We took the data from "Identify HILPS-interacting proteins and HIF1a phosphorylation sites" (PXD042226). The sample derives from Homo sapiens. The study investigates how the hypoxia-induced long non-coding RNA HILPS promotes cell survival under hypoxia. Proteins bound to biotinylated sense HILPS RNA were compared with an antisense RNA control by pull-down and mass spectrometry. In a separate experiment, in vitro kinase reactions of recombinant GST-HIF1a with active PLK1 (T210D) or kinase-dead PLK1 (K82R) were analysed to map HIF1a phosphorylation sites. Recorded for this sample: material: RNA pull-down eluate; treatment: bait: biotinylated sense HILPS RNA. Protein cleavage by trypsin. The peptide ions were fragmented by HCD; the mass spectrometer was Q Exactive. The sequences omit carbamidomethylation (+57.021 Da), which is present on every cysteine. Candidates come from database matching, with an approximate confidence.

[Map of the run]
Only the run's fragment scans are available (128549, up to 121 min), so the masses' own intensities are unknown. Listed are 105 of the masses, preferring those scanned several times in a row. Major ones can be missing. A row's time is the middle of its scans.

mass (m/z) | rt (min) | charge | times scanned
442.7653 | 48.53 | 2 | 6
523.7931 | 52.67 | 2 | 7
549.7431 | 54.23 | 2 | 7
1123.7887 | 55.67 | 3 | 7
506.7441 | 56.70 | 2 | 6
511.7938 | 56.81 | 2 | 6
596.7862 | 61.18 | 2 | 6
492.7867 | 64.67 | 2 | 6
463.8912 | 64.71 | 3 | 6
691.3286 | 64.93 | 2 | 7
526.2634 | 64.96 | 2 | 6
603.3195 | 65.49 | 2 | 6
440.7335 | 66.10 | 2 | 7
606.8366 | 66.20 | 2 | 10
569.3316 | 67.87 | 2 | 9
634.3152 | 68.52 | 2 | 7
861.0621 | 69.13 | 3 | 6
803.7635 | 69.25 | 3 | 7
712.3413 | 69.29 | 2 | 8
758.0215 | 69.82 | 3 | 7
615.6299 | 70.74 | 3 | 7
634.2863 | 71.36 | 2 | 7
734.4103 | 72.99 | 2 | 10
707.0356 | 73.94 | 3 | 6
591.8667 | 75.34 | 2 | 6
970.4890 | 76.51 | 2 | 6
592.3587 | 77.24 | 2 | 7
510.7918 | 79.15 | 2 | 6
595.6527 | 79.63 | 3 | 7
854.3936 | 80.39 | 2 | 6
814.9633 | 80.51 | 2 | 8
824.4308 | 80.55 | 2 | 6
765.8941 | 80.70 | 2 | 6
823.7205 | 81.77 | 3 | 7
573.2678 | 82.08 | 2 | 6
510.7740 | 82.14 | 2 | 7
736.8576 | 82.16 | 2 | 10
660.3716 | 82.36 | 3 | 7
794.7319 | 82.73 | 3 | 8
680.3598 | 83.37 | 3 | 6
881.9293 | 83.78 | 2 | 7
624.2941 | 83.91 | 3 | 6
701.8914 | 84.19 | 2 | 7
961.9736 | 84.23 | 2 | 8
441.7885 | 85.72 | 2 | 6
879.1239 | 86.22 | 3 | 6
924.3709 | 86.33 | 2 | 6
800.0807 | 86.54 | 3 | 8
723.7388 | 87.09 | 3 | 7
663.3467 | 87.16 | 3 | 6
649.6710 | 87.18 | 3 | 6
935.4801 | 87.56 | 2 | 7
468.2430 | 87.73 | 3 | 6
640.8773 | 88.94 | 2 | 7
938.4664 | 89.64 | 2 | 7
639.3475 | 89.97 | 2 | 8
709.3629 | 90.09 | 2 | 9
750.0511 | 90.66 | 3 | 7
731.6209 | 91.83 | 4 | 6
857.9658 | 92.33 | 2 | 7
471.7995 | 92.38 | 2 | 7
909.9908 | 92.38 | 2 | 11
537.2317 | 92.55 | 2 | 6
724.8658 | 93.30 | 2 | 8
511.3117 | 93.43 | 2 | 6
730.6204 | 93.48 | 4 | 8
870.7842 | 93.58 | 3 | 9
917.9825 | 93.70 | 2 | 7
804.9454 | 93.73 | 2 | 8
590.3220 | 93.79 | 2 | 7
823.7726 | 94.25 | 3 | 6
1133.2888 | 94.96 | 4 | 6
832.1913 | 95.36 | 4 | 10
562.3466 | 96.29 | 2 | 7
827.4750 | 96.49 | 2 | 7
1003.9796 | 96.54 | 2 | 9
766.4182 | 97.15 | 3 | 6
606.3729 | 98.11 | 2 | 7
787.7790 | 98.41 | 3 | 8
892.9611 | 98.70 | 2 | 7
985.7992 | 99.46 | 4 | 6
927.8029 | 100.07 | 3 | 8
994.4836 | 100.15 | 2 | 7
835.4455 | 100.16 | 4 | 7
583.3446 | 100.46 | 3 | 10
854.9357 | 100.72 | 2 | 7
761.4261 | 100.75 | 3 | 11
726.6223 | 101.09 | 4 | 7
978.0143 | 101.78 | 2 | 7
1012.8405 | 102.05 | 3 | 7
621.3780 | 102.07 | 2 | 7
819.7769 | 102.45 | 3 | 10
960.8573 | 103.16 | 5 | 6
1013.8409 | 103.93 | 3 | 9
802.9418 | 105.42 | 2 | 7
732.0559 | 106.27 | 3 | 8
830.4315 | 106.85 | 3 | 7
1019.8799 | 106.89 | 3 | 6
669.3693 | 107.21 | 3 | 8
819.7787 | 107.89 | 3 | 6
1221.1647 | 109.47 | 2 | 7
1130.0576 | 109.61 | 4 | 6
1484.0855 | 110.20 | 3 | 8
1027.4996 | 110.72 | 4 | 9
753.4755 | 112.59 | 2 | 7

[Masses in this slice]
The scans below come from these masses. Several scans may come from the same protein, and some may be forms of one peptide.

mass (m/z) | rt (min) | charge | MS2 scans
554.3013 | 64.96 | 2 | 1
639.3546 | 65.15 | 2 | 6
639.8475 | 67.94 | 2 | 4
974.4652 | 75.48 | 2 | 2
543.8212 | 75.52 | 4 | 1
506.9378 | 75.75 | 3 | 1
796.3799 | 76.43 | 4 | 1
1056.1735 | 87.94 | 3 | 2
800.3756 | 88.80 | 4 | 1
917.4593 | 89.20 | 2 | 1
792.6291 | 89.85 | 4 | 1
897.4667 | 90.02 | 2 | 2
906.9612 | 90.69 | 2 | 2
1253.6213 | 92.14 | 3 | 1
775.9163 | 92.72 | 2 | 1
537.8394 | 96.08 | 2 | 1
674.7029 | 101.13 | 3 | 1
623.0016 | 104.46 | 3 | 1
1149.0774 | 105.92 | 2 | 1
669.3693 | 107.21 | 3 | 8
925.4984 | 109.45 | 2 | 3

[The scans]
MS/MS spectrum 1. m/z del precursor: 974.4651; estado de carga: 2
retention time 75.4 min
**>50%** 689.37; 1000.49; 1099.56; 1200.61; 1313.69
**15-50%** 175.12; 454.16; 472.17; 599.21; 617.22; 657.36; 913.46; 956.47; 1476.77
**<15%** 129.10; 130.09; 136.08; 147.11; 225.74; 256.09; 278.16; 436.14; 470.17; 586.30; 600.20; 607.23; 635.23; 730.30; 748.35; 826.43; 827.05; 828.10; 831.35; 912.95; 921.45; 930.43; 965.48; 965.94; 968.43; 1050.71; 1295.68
Annotation: 147.11 y1 +K | 278.16 y2 +M | 689.37 y6 | 826.43 y7 +H | 913.46 y8 +S | 1000.49 y9 +S | 1099.56 y10 +V | 1200.61 y11 +T | 1313.69 y12 +L | 657.36 y12^2 | 1476.77 y13 +Y | 256.09 b3 +D[Dehydrated]GT | 472.17 b5 +ES | 635.23 b6 +Y | 129.10 y1-H2O | 130.09 y1-NH3 | 1295.68 y12-H2O | 454.16 b5-H2O | 617.22 b6-H2O | 730.30 b7-H2O | 831.35 b8-H2O | 930.43 b9-H2O | 965.94 parent-NH3^2 | 136.08 immonium Y
Interpretation: D[Dehydrated]GTESYLTVSSHPNSLMK [0.30]; alternatively DGTES[Dehydrated]YLTVSSHPNSLMK [0.20]; alternatively DGTE[Dehydrated]SYLTVSSHPNSLMK [0.20]; alternatively DGT[Dehydrated]ESYLTVSSHPNSLMK [0.15]
Same sequence; the site is what is uncertain.
Protein: Serine/threonine-protein kinase PLK1 (PLK1, P53350)

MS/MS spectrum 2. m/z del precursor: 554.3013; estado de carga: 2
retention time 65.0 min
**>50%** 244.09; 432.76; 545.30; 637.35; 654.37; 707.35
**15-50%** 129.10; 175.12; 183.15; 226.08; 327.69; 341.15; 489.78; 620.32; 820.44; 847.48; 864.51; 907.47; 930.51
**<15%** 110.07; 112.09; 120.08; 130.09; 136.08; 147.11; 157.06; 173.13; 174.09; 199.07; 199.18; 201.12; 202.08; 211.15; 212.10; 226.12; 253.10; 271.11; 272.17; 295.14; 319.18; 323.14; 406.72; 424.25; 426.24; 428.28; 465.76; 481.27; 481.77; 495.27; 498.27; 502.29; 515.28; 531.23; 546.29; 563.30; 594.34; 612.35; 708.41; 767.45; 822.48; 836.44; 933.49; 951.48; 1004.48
Annotation: 175.12 y1 +R | 272.17 y2 +P | 428.28 y3 +R | 654.37 y5 +PE | 327.69 y5^2 | 767.45 y6 +L | 864.51 y7 +P | 432.76 y7^2 | 489.78 y8^2 +N | 244.09 b2 +EN | 341.15 b3 +P | 933.49 b8 | 637.35 y5-NH3 | 319.18 y5-NH3^2 | 847.48 y7-NH3 | 424.25 y7-NH3^2 | 226.08 b2-H2O | 323.14 b3-H2O | 545.30 parent-H2O^2 | 183.15 int(PL-CO) | 211.15 int(PL) | 212.10 int(NP) | 112.09 immonium R-NH3
Interpretation: ENPLPERPR [0.99]
Protein: Serine/threonine-protein kinase PLK1 (PLK1, P53350)

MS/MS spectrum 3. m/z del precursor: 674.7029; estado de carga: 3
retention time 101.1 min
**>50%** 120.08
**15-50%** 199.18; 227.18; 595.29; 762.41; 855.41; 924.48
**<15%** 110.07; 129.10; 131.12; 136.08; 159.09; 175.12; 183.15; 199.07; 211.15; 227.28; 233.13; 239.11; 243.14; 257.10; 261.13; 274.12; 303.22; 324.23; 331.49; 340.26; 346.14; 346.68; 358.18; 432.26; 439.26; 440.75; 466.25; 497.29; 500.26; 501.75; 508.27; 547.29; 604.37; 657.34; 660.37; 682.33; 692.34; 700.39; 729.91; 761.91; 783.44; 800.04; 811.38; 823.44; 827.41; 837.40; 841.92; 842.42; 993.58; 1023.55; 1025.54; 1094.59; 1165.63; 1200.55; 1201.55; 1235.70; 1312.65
Annotation: 175.12 y1 +R | 303.22 y2 +K | 432.26 y3 +E | 547.29 y4 +D | 660.37 y5 +I | 823.44 y6 +Y | 924.48 y7 +T | 1023.55 y8 +V | 1094.59 y9 +A | 1165.63 y10 +A | 1312.65 y11 +M[Oxidation] | 761.91 y13^2 +PL | 841.92 y14^2 +C | 227.18 b2 +LI | 340.26 b3 +L | 729.91 y13-CH4SO^2 | 199.18 a2 | 358.18 int(PLM[Oxidation]) | 136.08 immonium Y | 762.41 y13^2 isotope | 842.42 y14^2 isotope
Interpretation: LILCPLM[Oxidation]AAVTYIDEKR [0.99]
Protein: Serine/threonine-protein kinase PLK1 (PLK1, P53350)

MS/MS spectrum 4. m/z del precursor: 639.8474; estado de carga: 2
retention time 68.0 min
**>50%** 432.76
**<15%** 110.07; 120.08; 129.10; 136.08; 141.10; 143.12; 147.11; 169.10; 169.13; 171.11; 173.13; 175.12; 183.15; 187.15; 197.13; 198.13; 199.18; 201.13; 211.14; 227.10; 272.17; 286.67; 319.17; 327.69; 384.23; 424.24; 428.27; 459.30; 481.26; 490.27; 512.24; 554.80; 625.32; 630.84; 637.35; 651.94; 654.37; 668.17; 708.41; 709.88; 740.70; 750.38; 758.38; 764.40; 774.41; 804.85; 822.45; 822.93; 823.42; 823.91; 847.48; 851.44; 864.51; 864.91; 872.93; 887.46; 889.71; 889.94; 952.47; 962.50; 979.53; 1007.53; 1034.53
Compared with scan 2, this peptide measures about 171.09 Da heavier. Shared peaks include that scan's y1, y2, y3, y5, y5^2, y7 and y7^2. Shifted by that mass: that scan's b3 to 512.24 (b5 here).
Annotation: 175.12 y1 +R | 272.17 y2 +P | 428.27 y3 +R | 654.37 y5 +PE | 327.69 y5^2 | 384.23 y6^2 +L | 864.51 y7 +P | 432.76 y7^2 | 979.53 y8 +N[Deamidated] | 490.27 y8^2 | 554.80 y9^2 +E | 171.11 b2 +GL | 512.24 b5 +EN[Deamidated]P | 625.32 b6 +L | 1007.53 b9 +PER | 637.35 y5-NH3 | 319.17 y5-NH3^2 | 847.48 y7-NH3 | 424.24 y7-NH3^2 | 962.50 y8-NH3 | 143.12 a2 | 630.84 parent-H2O^2 | 183.15 int(PL-CO) | 211.14 int(PL) | 227.10 int(PE)
Interpretation: GLEN[Deamidated]PLPERPR [0.99]
Protein: Serine/threonine-protein kinase PLK1 (PLK1, P53350)

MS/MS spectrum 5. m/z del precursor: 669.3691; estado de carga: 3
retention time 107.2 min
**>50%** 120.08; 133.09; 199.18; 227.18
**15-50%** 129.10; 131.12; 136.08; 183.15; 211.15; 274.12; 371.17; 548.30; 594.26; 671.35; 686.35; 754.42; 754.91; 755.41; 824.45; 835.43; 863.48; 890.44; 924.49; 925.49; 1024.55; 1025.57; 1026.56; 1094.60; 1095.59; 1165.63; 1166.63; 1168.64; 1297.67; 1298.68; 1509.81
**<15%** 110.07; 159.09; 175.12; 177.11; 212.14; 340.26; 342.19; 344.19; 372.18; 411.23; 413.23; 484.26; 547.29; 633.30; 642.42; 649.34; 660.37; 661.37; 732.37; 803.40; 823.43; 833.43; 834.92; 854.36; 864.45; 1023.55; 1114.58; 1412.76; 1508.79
Compared with scan 3, the neutral mass is about 16.00 Da lighter. Shared peaks include that scan's y1, y4, y5, y6, y7, y8, y9 and y10.
Annotation: 175.12 y1 +R | 547.29 y4 +DEK | 660.37 y5 +I | 823.43 y6 +Y | 924.49 y7 +T | 1023.55 y8 +V | 1094.60 y9 +A | 1165.63 y10 +A | 227.18 b2 +LI | 340.26 b3 +L | 199.18 a2 | 274.12 int(MAA) | 342.19 int(PLM) | 413.23 int(PLMA) | 136.08 immonium Y | 1095.59 y9 isotope
Interpretation: LILCPLMAAVTYIDEKR [0.99]
Protein: Serine/threonine-protein kinase PLK1 (PLK1, P53350)

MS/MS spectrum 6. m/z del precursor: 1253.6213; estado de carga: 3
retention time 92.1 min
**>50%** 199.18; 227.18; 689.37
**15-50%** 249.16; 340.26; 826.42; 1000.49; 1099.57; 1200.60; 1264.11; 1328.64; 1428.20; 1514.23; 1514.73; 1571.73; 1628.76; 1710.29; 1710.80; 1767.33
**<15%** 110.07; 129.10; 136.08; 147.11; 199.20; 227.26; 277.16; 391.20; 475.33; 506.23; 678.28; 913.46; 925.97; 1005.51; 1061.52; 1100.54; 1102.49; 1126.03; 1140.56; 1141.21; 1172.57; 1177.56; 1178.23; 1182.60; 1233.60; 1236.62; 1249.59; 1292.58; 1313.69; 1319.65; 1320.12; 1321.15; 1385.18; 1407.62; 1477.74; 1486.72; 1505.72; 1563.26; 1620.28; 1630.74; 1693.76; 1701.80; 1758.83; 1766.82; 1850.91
Annotation: 147.11 y1 +K | 689.37 y6 | 826.42 y7 +H | 913.46 y8 +S | 1000.49 y9 +S | 1099.57 y10 +V | 1200.60 y11 +T | 1313.69 y12 +L | 1850.91 y17 | 925.97 y17^2 | 1061.52 y19^2 +RD | 1126.03 y20^2 +E | 1182.60 y21^2 +I | 1264.11 y22^2 +Y | 1428.20 y25^2 +SLQ | 1514.23 y27^2 +GD | 1571.73 y28^2 +D | 1628.76 y29^2 +N | 1710.29 y30^2 +Y | 1766.82 y31^2 +L | 1178.23 y31^3 | 227.18 b2 +LI | 340.26 b3 +L | 129.10 y1-H2O | 1319.65 y23-NH3^2 | 1505.72 y27-NH3^2 | 1701.80 y30-NH3^2 | 199.18 a2 | 249.16 int(LY-CO) | 277.16 int(LY) | 391.20 int(LYN) | 110.07 immonium H | 136.08 immonium Y | 1514.73 y27^2 isotope | 1710.80 y30^2 isotope
Interpretation: LILYNDGDSLQYIERDGTESYLTVSSHPNSLMK [0.99]
Protein: Serine/threonine-protein kinase PLK1 (PLK1, P53350)

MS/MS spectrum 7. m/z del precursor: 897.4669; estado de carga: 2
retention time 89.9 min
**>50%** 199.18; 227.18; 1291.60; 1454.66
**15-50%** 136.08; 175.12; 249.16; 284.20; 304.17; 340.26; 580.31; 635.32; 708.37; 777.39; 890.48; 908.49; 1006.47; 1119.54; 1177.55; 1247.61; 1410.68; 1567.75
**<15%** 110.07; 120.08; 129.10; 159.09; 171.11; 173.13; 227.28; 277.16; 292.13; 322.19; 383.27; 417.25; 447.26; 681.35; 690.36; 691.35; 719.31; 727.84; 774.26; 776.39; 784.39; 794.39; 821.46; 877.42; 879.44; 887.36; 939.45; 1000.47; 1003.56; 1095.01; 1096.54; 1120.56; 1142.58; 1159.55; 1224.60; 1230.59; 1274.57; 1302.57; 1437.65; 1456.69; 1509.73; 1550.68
Annotation: 175.12 y1 +R | 304.17 y2 +E | 417.25 y3 +I | 580.31 y4 +Y | 708.37 y5 +Q | 821.46 y6 +L | 908.49 y7 +S | 1177.55 y10 +D[Dehydrated]GD | 1291.60 y11 +N | 1454.66 y12 +Y | 727.84 y12^2 | 1567.75 y13 +L | 227.18 b2 +LI | 340.26 b3 +L | 690.36 y5-H2O | 890.48 y7-H2O | 1159.55 y10-H2O | 1274.57 y11-NH3 | 199.18 a2 | 249.16 int(LY-CO) | 277.16 int(LY) | 292.13 int(QY) | 136.08 immonium Y
Interpretation: LILYND[Dehydrated]GDSLQYIER [0.40]; alternatively LILYNDGD[Dehydrated]SLQYIER [0.35]; alternatively LILYNDGDS[Dehydrated]LQYIER [0.15]
Same sequence; the site is what is uncertain.
Protein: Serine/threonine-protein kinase PLK1 (PLK1, P53350)

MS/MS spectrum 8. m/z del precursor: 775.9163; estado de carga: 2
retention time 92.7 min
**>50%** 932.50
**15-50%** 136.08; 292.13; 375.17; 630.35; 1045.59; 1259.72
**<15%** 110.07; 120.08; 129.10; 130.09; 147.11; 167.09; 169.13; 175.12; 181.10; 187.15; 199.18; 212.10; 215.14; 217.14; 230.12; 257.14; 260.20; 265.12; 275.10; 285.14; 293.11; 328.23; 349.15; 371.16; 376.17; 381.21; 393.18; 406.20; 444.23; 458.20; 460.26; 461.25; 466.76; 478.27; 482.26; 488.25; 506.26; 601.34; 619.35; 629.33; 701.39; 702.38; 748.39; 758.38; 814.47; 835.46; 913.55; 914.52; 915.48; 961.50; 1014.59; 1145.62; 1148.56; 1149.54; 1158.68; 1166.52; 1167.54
Annotation: 147.11 y1 +K | 260.20 y2 +I | 506.26 y4 +MN[Deamidated] | 619.35 y5 +L | 748.39 y6 +E | 932.50 b7 | 1045.59 b8 +L | 129.10 y1-H2O | 130.09 y1-NH3 | 488.25 y4-H2O | 199.18 a2 | 136.08 immonium Y
Interpretation: LLREYQELMN[Deamidated]IK [0.30]; alternatively another sequence or form [0.70]
Protein: Keratin, type II cytoskeletal 75 (KRT75, O95678) (or a close relative), a common contaminant, if the peptide is right

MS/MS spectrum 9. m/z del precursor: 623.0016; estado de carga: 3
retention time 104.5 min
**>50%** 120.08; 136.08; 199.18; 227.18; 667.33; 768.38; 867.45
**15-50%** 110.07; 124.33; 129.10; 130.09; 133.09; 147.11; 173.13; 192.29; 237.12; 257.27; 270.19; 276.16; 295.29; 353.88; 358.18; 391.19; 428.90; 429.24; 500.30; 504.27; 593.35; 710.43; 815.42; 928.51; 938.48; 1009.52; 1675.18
Annotation: 147.11 y1 +K | 276.16 y2 +E | 391.19 y3 +D | 504.27 y4 +I | 667.33 y5 +Y | 768.38 y6 +T | 867.45 y7 +V | 938.48 y8 +A | 1009.52 y9 +A | 227.18 b2 +LI | 500.30 b4 +LC | 710.43 b6 +PL | 928.51 b8 +M[Oxidation]A | 129.10 y1-H2O | 130.09 y1-NH3 | 199.18 a2 | 358.18 int(PLM[Oxidation]) | 136.08 immonium Y
Interpretation: LILCPLM[Oxidation]AAVTYIDEK picked at isotope +1 [0.98]
Protein: Serine/threonine-protein kinase PLK1 (PLK1, P53350)

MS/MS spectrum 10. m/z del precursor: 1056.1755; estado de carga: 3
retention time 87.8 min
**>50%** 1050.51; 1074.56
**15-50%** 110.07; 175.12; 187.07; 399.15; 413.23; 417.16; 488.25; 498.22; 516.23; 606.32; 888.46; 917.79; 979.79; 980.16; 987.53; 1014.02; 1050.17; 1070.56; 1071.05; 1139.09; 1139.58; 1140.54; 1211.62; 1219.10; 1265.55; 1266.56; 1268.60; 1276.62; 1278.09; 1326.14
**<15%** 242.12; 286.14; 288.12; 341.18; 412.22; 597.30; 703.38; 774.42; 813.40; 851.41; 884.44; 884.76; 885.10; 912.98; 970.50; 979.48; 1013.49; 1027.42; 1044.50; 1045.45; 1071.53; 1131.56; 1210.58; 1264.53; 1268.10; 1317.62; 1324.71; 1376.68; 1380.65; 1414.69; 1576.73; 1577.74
Annotation: 175.12 y1 +R | 488.25 y4 +PSE | 703.38 y6 +SK | 774.42 y7 +A | 888.46 y8 +N | 987.53 y9 +V | 1074.56 y10 +S | 1211.62 y11 +H | 606.32 y11^2 | 1324.71 y12 +L | 912.98 y16^2 | 970.50 y17^2 +D | 1014.02 y18^2 +S | 1070.56 y19^2 +L | 1139.09 y20^2 +H | 1219.10 y21^2 +C | 1276.62 y22^2 +D | 1326.14 y23^2 +V | 979.48 y26^3 +GEV | 288.12 b3 +ETG | 417.16 b4 +E | 516.23 b5 +V | 1027.42 b9 | 1210.58 y21-NH3^2 | 1268.10 y22-NH3^2 | 1317.62 y23-NH3^2 | 399.15 b4-H2O | 498.22 b5-H2O | 597.30 b6-H2O | 1050.17 parent-H2O^3 | 1050.51 parent-NH3^3 | 187.07 int(GE) | 286.14 int(GEV) | 110.07 immonium H | 1071.05 y19^2 isotope | 1139.58 y20^2 isotope | 1268.60 y22-NH3^2 isotope
Interpretation: ETGEVVDCHLSDMLQQLHSVNASKPSER [0.99]
Protein: Serine/threonine-protein kinase PLK1 (PLK1, P53350)

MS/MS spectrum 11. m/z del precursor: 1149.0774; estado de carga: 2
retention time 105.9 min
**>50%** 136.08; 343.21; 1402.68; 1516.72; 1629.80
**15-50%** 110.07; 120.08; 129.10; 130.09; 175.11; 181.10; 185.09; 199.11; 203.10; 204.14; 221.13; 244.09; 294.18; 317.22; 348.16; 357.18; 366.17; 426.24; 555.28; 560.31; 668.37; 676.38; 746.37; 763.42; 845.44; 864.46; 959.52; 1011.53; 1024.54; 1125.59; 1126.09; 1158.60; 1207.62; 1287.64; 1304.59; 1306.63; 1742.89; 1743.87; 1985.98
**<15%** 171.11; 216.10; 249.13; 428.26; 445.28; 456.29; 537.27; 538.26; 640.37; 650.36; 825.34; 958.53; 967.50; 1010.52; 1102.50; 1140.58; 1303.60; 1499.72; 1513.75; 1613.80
Annotation: 343.21 y3 +PAR | 456.29 y4 +I | 676.38 y6 +GY | 763.42 y7 +S | 864.46 y8 +T | 1011.53 y9 +F | 1158.60 y10 +F | 1287.64 y11 +E | 1402.68 y12 +D | 1516.72 y13 +N | 1629.80 y14 +L | 1742.89 y15 +L | 1985.98 y17 +NE | 199.11 b2 +PT | 426.24 b4 +IN | 555.28 b5 +E | 668.37 b6 +L | 1010.52 b9 +LND | 181.10 b2-H2O | 294.18 b3-H2O | 537.27 b5-H2O | 538.26 b5-NH3 | 650.36 b6-H2O | 171.11 a2 | 640.37 a6 | 1140.58 parent-NH3^2 | 216.10 int(NE-CO) | 221.13 int(FT-CO) | 244.09 int(NE) | 249.13 int(FT) | 357.18 int(INE) | 120.08 immonium F | 136.08 immonium Y
Interpretation: PTINELLNDEFFTSGYIPAR [0.99]
Protein: Serine/threonine-protein kinase PLK1 (PLK1, P53350)

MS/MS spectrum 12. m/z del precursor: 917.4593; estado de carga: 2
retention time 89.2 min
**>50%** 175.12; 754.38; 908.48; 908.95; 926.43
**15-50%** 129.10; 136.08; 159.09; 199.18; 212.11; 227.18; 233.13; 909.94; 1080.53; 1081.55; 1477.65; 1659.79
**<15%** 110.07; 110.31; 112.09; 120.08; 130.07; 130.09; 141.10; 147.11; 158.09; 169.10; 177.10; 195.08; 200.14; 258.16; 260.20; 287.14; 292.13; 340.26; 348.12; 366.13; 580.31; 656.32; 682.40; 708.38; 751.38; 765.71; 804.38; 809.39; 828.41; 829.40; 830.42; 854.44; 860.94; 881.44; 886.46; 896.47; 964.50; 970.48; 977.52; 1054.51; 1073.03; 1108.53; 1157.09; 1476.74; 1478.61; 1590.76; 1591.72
Annotation: 175.12 y1 +R | 580.31 y4 +YIE | 708.38 y5 +Q | 908.48 y7 +SL | 1080.53 y9 +GD | 804.38 y13^2 | 227.18 b2 +LI | 340.26 b3 +L | 754.38 b6 +YND[Cation:Na] | 926.43 b8 +GD | 1659.79 b14 | 158.09 y1-NH3 | 287.14 y2-NH3 | 1477.65 y12-NH3 | 1108.53 b10-H2O | 199.18 a2 | 908.95 parent-NH3^2 | 292.13 int(QY) | 112.09 immonium R-NH3 | 136.08 immonium Y
Interpretation: LILYNDGDSLQYIER with a sodium ion in place of a proton (+21.982 Da) (unlocalised) [0.90]
Protein: Serine/threonine-protein kinase PLK1 (PLK1, P53350)

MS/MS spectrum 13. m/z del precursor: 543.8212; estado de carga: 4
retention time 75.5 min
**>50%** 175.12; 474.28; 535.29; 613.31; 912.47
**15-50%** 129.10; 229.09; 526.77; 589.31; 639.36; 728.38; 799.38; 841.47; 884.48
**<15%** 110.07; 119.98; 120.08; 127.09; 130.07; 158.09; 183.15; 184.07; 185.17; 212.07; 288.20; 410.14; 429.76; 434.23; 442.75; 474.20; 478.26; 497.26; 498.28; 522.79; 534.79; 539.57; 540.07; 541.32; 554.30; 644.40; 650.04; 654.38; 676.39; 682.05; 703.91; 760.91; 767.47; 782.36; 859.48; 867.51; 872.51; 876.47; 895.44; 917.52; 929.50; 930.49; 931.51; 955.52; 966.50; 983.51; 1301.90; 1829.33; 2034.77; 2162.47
Annotation: 175.12 y1 +R | 654.38 y5 | 554.30 y9^2 | 639.36 y11^2 +GL | 760.91 y13^2 +N[Deamidated]K | 917.52 y16^2 +TVL | 682.05 y18^3 +PL | 767.47 b7 | 158.09 y1-NH3 | 539.57 parent-NH3^4
Interpretation: KPLTVLN[Deamidated]KGLENPLPERPR [0.75]; alternatively another sequence or form [0.25]
Protein: Serine/threonine-protein kinase PLK1 (PLK1, P53350), if the peptide is right

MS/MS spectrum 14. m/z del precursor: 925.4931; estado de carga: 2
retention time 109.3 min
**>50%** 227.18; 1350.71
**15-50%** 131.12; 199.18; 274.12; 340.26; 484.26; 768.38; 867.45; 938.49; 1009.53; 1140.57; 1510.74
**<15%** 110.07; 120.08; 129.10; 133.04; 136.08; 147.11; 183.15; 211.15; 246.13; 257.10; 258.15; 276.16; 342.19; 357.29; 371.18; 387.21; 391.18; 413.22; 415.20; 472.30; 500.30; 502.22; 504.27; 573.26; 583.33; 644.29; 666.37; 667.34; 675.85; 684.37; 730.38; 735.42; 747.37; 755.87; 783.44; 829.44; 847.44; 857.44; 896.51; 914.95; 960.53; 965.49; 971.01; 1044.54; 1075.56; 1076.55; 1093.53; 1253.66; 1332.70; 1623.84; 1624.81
Relative to scan 5, the neutral mass is about 156.11 Da lighter. Shared peaks include that scan's b2 and b3. Shifted by that mass: that scan's y4 to 391.18 (y3 here), y7 to 768.38 (y6 here), y8 to 867.45 (y7 here), y9 to 938.49 (y8 here), y10 to 1009.53 (y9 here).
Annotation: 147.11 y1 +K | 276.16 y2 +E | 391.18 y3 +D | 504.27 y4 +I | 667.34 y5 +Y | 768.38 y6 +T | 867.45 y7 +V | 938.49 y8 +A | 1009.53 y9 +A | 1140.57 y10 +M | 1253.66 y11 +L | 1350.71 y12 +P | 675.85 y12^2 | 1510.74 y13 +C | 755.87 y13^2 | 1623.84 y14 +L | 227.18 b2 +LI | 340.26 b3 +L | 500.30 b4 +C | 129.10 y1-H2O | 258.15 y2-H2O | 1332.70 y12-H2O | 199.18 a2 | 472.30 a4 | 183.15 int(PL-CO) | 211.15 int(PL) | 246.13 int(LC-CO) | 274.12 int(LC) | 342.19 int(PLM) | 371.18 int(LCP) | 387.21 int(ILC) | 413.22 int(PLMA) | 484.26 int(ILCP) | 502.22 int(CPLM) | 583.33 int(PLMAAV) | 133.04 immonium C(cam) | 136.08 immonium Y
Interpretation: LILCPLMAAVTYIDEK [0.90]
Protein: Serine/threonine-protein kinase PLK1 (PLK1, P53350)

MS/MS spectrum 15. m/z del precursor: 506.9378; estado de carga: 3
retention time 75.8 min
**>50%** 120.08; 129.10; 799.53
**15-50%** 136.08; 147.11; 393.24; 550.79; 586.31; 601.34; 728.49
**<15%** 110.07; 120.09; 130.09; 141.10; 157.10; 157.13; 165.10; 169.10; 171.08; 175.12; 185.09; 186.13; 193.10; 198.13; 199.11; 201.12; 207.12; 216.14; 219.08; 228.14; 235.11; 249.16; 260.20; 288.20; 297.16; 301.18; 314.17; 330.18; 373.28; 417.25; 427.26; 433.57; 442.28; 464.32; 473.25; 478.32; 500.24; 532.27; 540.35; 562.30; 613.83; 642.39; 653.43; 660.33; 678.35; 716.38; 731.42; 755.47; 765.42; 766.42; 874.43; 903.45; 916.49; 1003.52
Annotation: 147.11 y1 +K | 417.25 y3 +NR | 601.34 y5 +PS | 301.18 y5^2 | 716.38 y6 +D | 916.49 y8 +SL | 1003.52 y9 +S | 550.79 y10^2 +P | 586.31 y11^2 +A | 235.11 b2 +FS | 129.10 y1-H2O | 130.09 y1-NH3 | 330.18 b3-H2O | 678.35 b13-NH3^2 | 207.12 a2 | 500.24 int(PSSLD) | 120.08 immonium F
Interpretation: FSIAPSSLDPSNRK [0.99]
Protein: Serine/threonine-protein kinase PLK1 (PLK1, P53350)

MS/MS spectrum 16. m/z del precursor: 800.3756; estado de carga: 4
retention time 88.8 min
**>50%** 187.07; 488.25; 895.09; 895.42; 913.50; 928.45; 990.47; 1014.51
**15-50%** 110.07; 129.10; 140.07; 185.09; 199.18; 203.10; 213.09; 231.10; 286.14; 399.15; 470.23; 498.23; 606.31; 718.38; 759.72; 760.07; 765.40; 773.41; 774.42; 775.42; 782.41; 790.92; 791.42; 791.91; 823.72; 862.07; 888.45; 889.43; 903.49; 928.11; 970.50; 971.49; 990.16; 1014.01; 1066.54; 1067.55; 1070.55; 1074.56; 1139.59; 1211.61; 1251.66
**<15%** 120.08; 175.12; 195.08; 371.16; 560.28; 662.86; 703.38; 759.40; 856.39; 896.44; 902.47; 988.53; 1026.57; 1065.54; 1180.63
Annotation: no assignments
Interpretation: no peptide assigned

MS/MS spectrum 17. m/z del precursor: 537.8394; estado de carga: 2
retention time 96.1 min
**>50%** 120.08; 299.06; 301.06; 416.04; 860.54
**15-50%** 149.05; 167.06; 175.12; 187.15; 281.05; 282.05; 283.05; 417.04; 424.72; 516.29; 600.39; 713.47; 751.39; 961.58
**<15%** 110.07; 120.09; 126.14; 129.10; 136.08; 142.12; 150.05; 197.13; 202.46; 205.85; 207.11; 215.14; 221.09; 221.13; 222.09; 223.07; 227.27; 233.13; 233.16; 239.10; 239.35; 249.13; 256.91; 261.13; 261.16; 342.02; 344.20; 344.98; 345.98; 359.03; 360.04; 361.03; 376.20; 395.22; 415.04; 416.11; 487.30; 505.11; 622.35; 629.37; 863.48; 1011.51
Annotation: 175.12 y1 +R | 487.30 y4 +QAI | 600.39 y5 +L | 713.47 y6 +L | 860.54 y7 +F | 215.14 b2 +IT | 197.13 b2-H2O | 344.20 b3-H2O | 187.15 a2 | 120.08 immonium F
Interpretation: ITFLLQAIR [0.99]
Protein: Importin-5 (IPO5, O00410)

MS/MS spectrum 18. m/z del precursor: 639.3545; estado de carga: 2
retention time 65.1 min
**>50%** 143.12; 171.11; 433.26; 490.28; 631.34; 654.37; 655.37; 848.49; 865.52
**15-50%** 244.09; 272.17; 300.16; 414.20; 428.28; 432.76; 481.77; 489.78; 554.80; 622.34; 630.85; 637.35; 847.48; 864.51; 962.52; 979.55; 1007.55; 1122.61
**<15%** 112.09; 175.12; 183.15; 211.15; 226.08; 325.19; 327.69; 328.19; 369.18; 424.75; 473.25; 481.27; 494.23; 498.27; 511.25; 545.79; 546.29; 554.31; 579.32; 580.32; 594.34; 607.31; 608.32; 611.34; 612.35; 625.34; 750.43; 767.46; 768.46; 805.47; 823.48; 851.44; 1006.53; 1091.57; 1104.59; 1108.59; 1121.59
Against scan 4, the neutral mass is about 0.99 Da lighter. Recurring here: that scan's b2, y1, y2, y3, y5, y5^2, y7 and y7^2. Moved by the same mass, divided by the ion's charge: that scan's b5 to 511.25, b9 to 1006.53, y8^2 to 489.78, y9^2 to 554.31.
Annotation: 175.12 y1 +R | 272.17 y2 +P | 428.28 y3 +R | 654.37 y5 +PE | 327.69 y5^2 | 767.46 y6 +L | 864.51 y7 +P | 432.76 y7^2 | 489.78 y8^2 +N | 554.31 y9^2 +E | 171.11 b2 +GL | 300.16 b3 +E | 414.20 b4 +N | 511.25 b5 +P | 1006.53 b9 | 637.35 y5-NH3 | 750.43 y6-NH3 | 847.48 y7-NH3 | 481.27 y8-NH3^2 | 545.79 y9-NH3^2 | 494.23 b5-NH3 | 607.31 b6-NH3 | 143.12 a2 | 630.85 parent-NH3^2 | 325.19 int(NPL) | 112.09 immonium R-NH3 | 546.29 y9-NH3^2 isotope
Interpretation: GLENPLPERPR [0.99]
Protein: Serine/threonine-protein kinase PLK1 (PLK1, P53350)

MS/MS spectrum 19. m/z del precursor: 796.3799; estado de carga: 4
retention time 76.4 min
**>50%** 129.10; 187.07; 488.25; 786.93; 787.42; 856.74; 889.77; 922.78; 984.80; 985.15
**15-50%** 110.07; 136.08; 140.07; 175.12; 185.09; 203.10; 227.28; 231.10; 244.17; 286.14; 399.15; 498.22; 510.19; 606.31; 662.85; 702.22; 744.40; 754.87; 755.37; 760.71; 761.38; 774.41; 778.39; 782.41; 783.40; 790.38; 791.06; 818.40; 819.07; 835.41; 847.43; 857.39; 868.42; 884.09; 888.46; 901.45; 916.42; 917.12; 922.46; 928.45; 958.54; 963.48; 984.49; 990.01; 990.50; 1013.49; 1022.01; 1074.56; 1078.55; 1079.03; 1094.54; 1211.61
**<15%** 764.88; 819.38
Compared with scan 10, the neutral mass is about 15.99 Da heavier. Recurring here: scan 10's y1, y4, y7, y8, y10, y11 and y11^2. Moved by the same mass, divided by the ion's charge: that scan's y18^2 to 1022.01, y19^2 to 1078.55, y26^3 to 984.80.
Annotation: 175.12 y1 +R | 488.25 y4 +PSE | 774.41 y7 +ASK | 888.46 y8 +N | 1074.56 y10 +SV | 1211.61 y11 +H | 606.31 y11^2 | 662.85 y12^2 +L | 1022.01 y18^2 | 1078.55 y19^2 +L | 818.40 y21^3 +CH | 856.74 y22^3 +D | 889.77 y23^3 +V | 922.78 y24^3 +V | 984.80 y26^3 +GE | 231.10 b2 +ET | 782.41 y14-NH3^2 | 1013.49 y18-NH3^2 | 399.15 b4-H2O | 498.22 b5-H2O | 203.10 a2 | 185.09 int(PS) | 187.07 int(GE) | 286.14 int(GEV) | 110.07 immonium H
Interpretation: ETGEVVDCHLSDM[Oxidation]LQQLHSVNASKPSER [0.99]
Protein: Serine/threonine-protein kinase PLK1 (PLK1, P53350)

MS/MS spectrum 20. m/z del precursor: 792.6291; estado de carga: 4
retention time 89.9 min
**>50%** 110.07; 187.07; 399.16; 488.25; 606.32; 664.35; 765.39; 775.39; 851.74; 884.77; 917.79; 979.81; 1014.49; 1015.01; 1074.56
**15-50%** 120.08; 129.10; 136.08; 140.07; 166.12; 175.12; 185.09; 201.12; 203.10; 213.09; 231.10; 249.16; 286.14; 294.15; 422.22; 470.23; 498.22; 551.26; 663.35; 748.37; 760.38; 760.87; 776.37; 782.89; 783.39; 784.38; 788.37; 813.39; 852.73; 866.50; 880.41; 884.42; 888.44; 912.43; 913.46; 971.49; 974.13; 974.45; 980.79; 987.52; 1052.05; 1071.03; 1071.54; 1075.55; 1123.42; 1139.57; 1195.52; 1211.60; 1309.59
Relative to scan 10, the neutral mass is about 0.98 Da heavier. Shared peaks include scan 10's y1, y4, y8, y9, y10, y11 and y11^2. Shifted by that mass, divided by the ion's charge: that scan's y16^2 to 913.46, y18^2 to 1014.49, y19^2 to 1071.03, y20^2 to 1139.57, y26^3 to 979.81.
Annotation: 175.12 y1 +R | 488.25 y4 +PSE | 888.44 y8 | 987.52 y9 +V | 1074.56 y10 +S | 1211.60 y11 +H | 606.32 y11^2 | 913.46 y16^2 | 1014.49 y18^2 +SD | 1071.03 y19^2 +L | 1139.57 y20^2 +H | 813.39 y21^3 +C | 851.74 y22^3 +D | 884.77 y23^3 +V | 917.79 y24^3 +V | 979.81 y26^3 +GE | 231.10 b2 +ET | 782.89 y14-NH3^2 | 213.09 b2-H2O | 399.16 b4-H2O | 498.22 b5-H2O | 203.10 a2 | 788.37 parent-NH3^4 | 185.09 int(PS) | 187.07 int(GE) | 201.12 int(LS) | 286.14 int(GEV) | 110.07 immonium H | 783.39 y14-NH3^2 isotope | 1071.54 y19^2 isotope
Interpretation: ETGEVVDCHLSDMLQ[Deamidated]QLHSVNASKPSER [0.50]; alternatively ETGEVVDCHLSDMLQQ[Deamidated]LHSVNASKPSER [0.40]
Same sequence; the site is what is uncertain.
Protein: Serine/threonine-protein kinase PLK1 (PLK1, P53350)

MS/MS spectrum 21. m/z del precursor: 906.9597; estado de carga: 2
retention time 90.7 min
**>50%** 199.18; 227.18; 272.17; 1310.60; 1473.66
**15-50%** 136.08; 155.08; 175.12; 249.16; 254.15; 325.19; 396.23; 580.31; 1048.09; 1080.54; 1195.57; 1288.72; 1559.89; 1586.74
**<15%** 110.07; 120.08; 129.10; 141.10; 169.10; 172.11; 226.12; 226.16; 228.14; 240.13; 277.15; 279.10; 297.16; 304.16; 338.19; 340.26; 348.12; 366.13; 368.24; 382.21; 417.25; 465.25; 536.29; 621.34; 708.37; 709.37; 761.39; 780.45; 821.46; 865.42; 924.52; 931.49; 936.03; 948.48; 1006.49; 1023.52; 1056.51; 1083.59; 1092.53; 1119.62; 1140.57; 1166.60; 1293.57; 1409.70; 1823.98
Relative to scan 12, this peptide measures about 21.00 Da lighter. Shared peaks include scan 12's b2, b3, y1, y4, y5 and y9.
Annotation: 175.12 y1 +R | 304.16 y2 +E | 417.25 y3 +I | 580.31 y4 +Y | 708.37 y5 +Q | 821.46 y6 +L | 1023.52 y8 +DS | 1080.54 y9 +G | 1195.57 y10 +D | 1310.60 y11 +N[Deamidated] | 1473.66 y12 +Y | 1586.74 y13 +L | 227.18 b2 +LI | 340.26 b3 +L | 1006.49 y8-NH3 | 1293.57 y11-NH3 | 199.18 a2 | 249.16 int(LY-CO) | 277.15 int(LY) | 279.10 int(YN[Deamidated]) | 136.08 immonium Y
Interpretation: LILYN[Deamidated]DGDSLQYIER [0.99]
Protein: Serine/threonine-protein kinase PLK1 (PLK1, P53350)

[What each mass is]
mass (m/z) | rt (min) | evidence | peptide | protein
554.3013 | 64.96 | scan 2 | ENPLPERPR | PLK1
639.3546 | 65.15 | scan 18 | GLENPLPERPR | PLK1
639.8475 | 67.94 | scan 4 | GLEN[Deamidated]PLPERPR | PLK1
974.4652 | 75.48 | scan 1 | D[Dehydrated]GTESYLTVSSHPNSLMK (site uncertain) | PLK1
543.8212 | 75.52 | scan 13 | KPLTVLN[Deamidated]KGLENPLPERPR (uncertain) | PLK1, if the peptide is right
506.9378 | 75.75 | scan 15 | FSIAPSSLDPSNRK | PLK1
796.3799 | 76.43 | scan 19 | ETGEVVDCHLSDM[Oxidation]LQQLHSVNASKPSER | PLK1
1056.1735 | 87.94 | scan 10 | ETGEVVDCHLSDMLQQLHSVNASKPSER | PLK1
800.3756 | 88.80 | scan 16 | no label | -
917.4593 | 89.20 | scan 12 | LILYNDGDSLQYIER, carrying a sodium ion in place of a proton (+21.982 Da) at an undetermined site | PLK1
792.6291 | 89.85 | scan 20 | ETGEVVDCHLSDMLQ[Deamidated]QLHSVNASKPSER (site uncertain) | PLK1
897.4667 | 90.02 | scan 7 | LILYND[Dehydrated]GDSLQYIER (site uncertain) | PLK1
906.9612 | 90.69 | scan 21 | LILYN[Deamidated]DGDSLQYIER | PLK1
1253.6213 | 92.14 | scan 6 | LILYNDGDSLQYIERDGTESYLTVSSHPNSLMK | PLK1
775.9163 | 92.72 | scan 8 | LLREYQELMN[Deamidated]IK (only a guess) | KRT75 (or a close relative), a contaminant, if the peptide is right
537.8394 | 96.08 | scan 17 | ITFLLQAIR | IPO5
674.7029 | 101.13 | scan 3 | LILCPLM[Oxidation]AAVTYIDEKR | PLK1
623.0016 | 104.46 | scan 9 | LILCPLM[Oxidation]AAVTYIDEK picked at isotope +1 | PLK1
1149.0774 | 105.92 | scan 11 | PTINELLNDEFFTSGYIPAR | PLK1
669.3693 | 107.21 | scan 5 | LILCPLMAAVTYIDEKR | PLK1
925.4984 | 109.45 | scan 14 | LILCPLMAAVTYIDEK | PLK1

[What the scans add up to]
- Scans 1, 2, 3, 4, 5, 6, 7, 9, 10, 11, 12, 14, 15, 18, 19, 20 and 21: 10 peptides of Serine/threonine-protein kinase PLK1 (PLK1, P53350). These scans cover residues 294-313, 325-338, 346-356, 365-392, 442-474 and 541-557 of its 603 residues. Scan 13 may belong here too.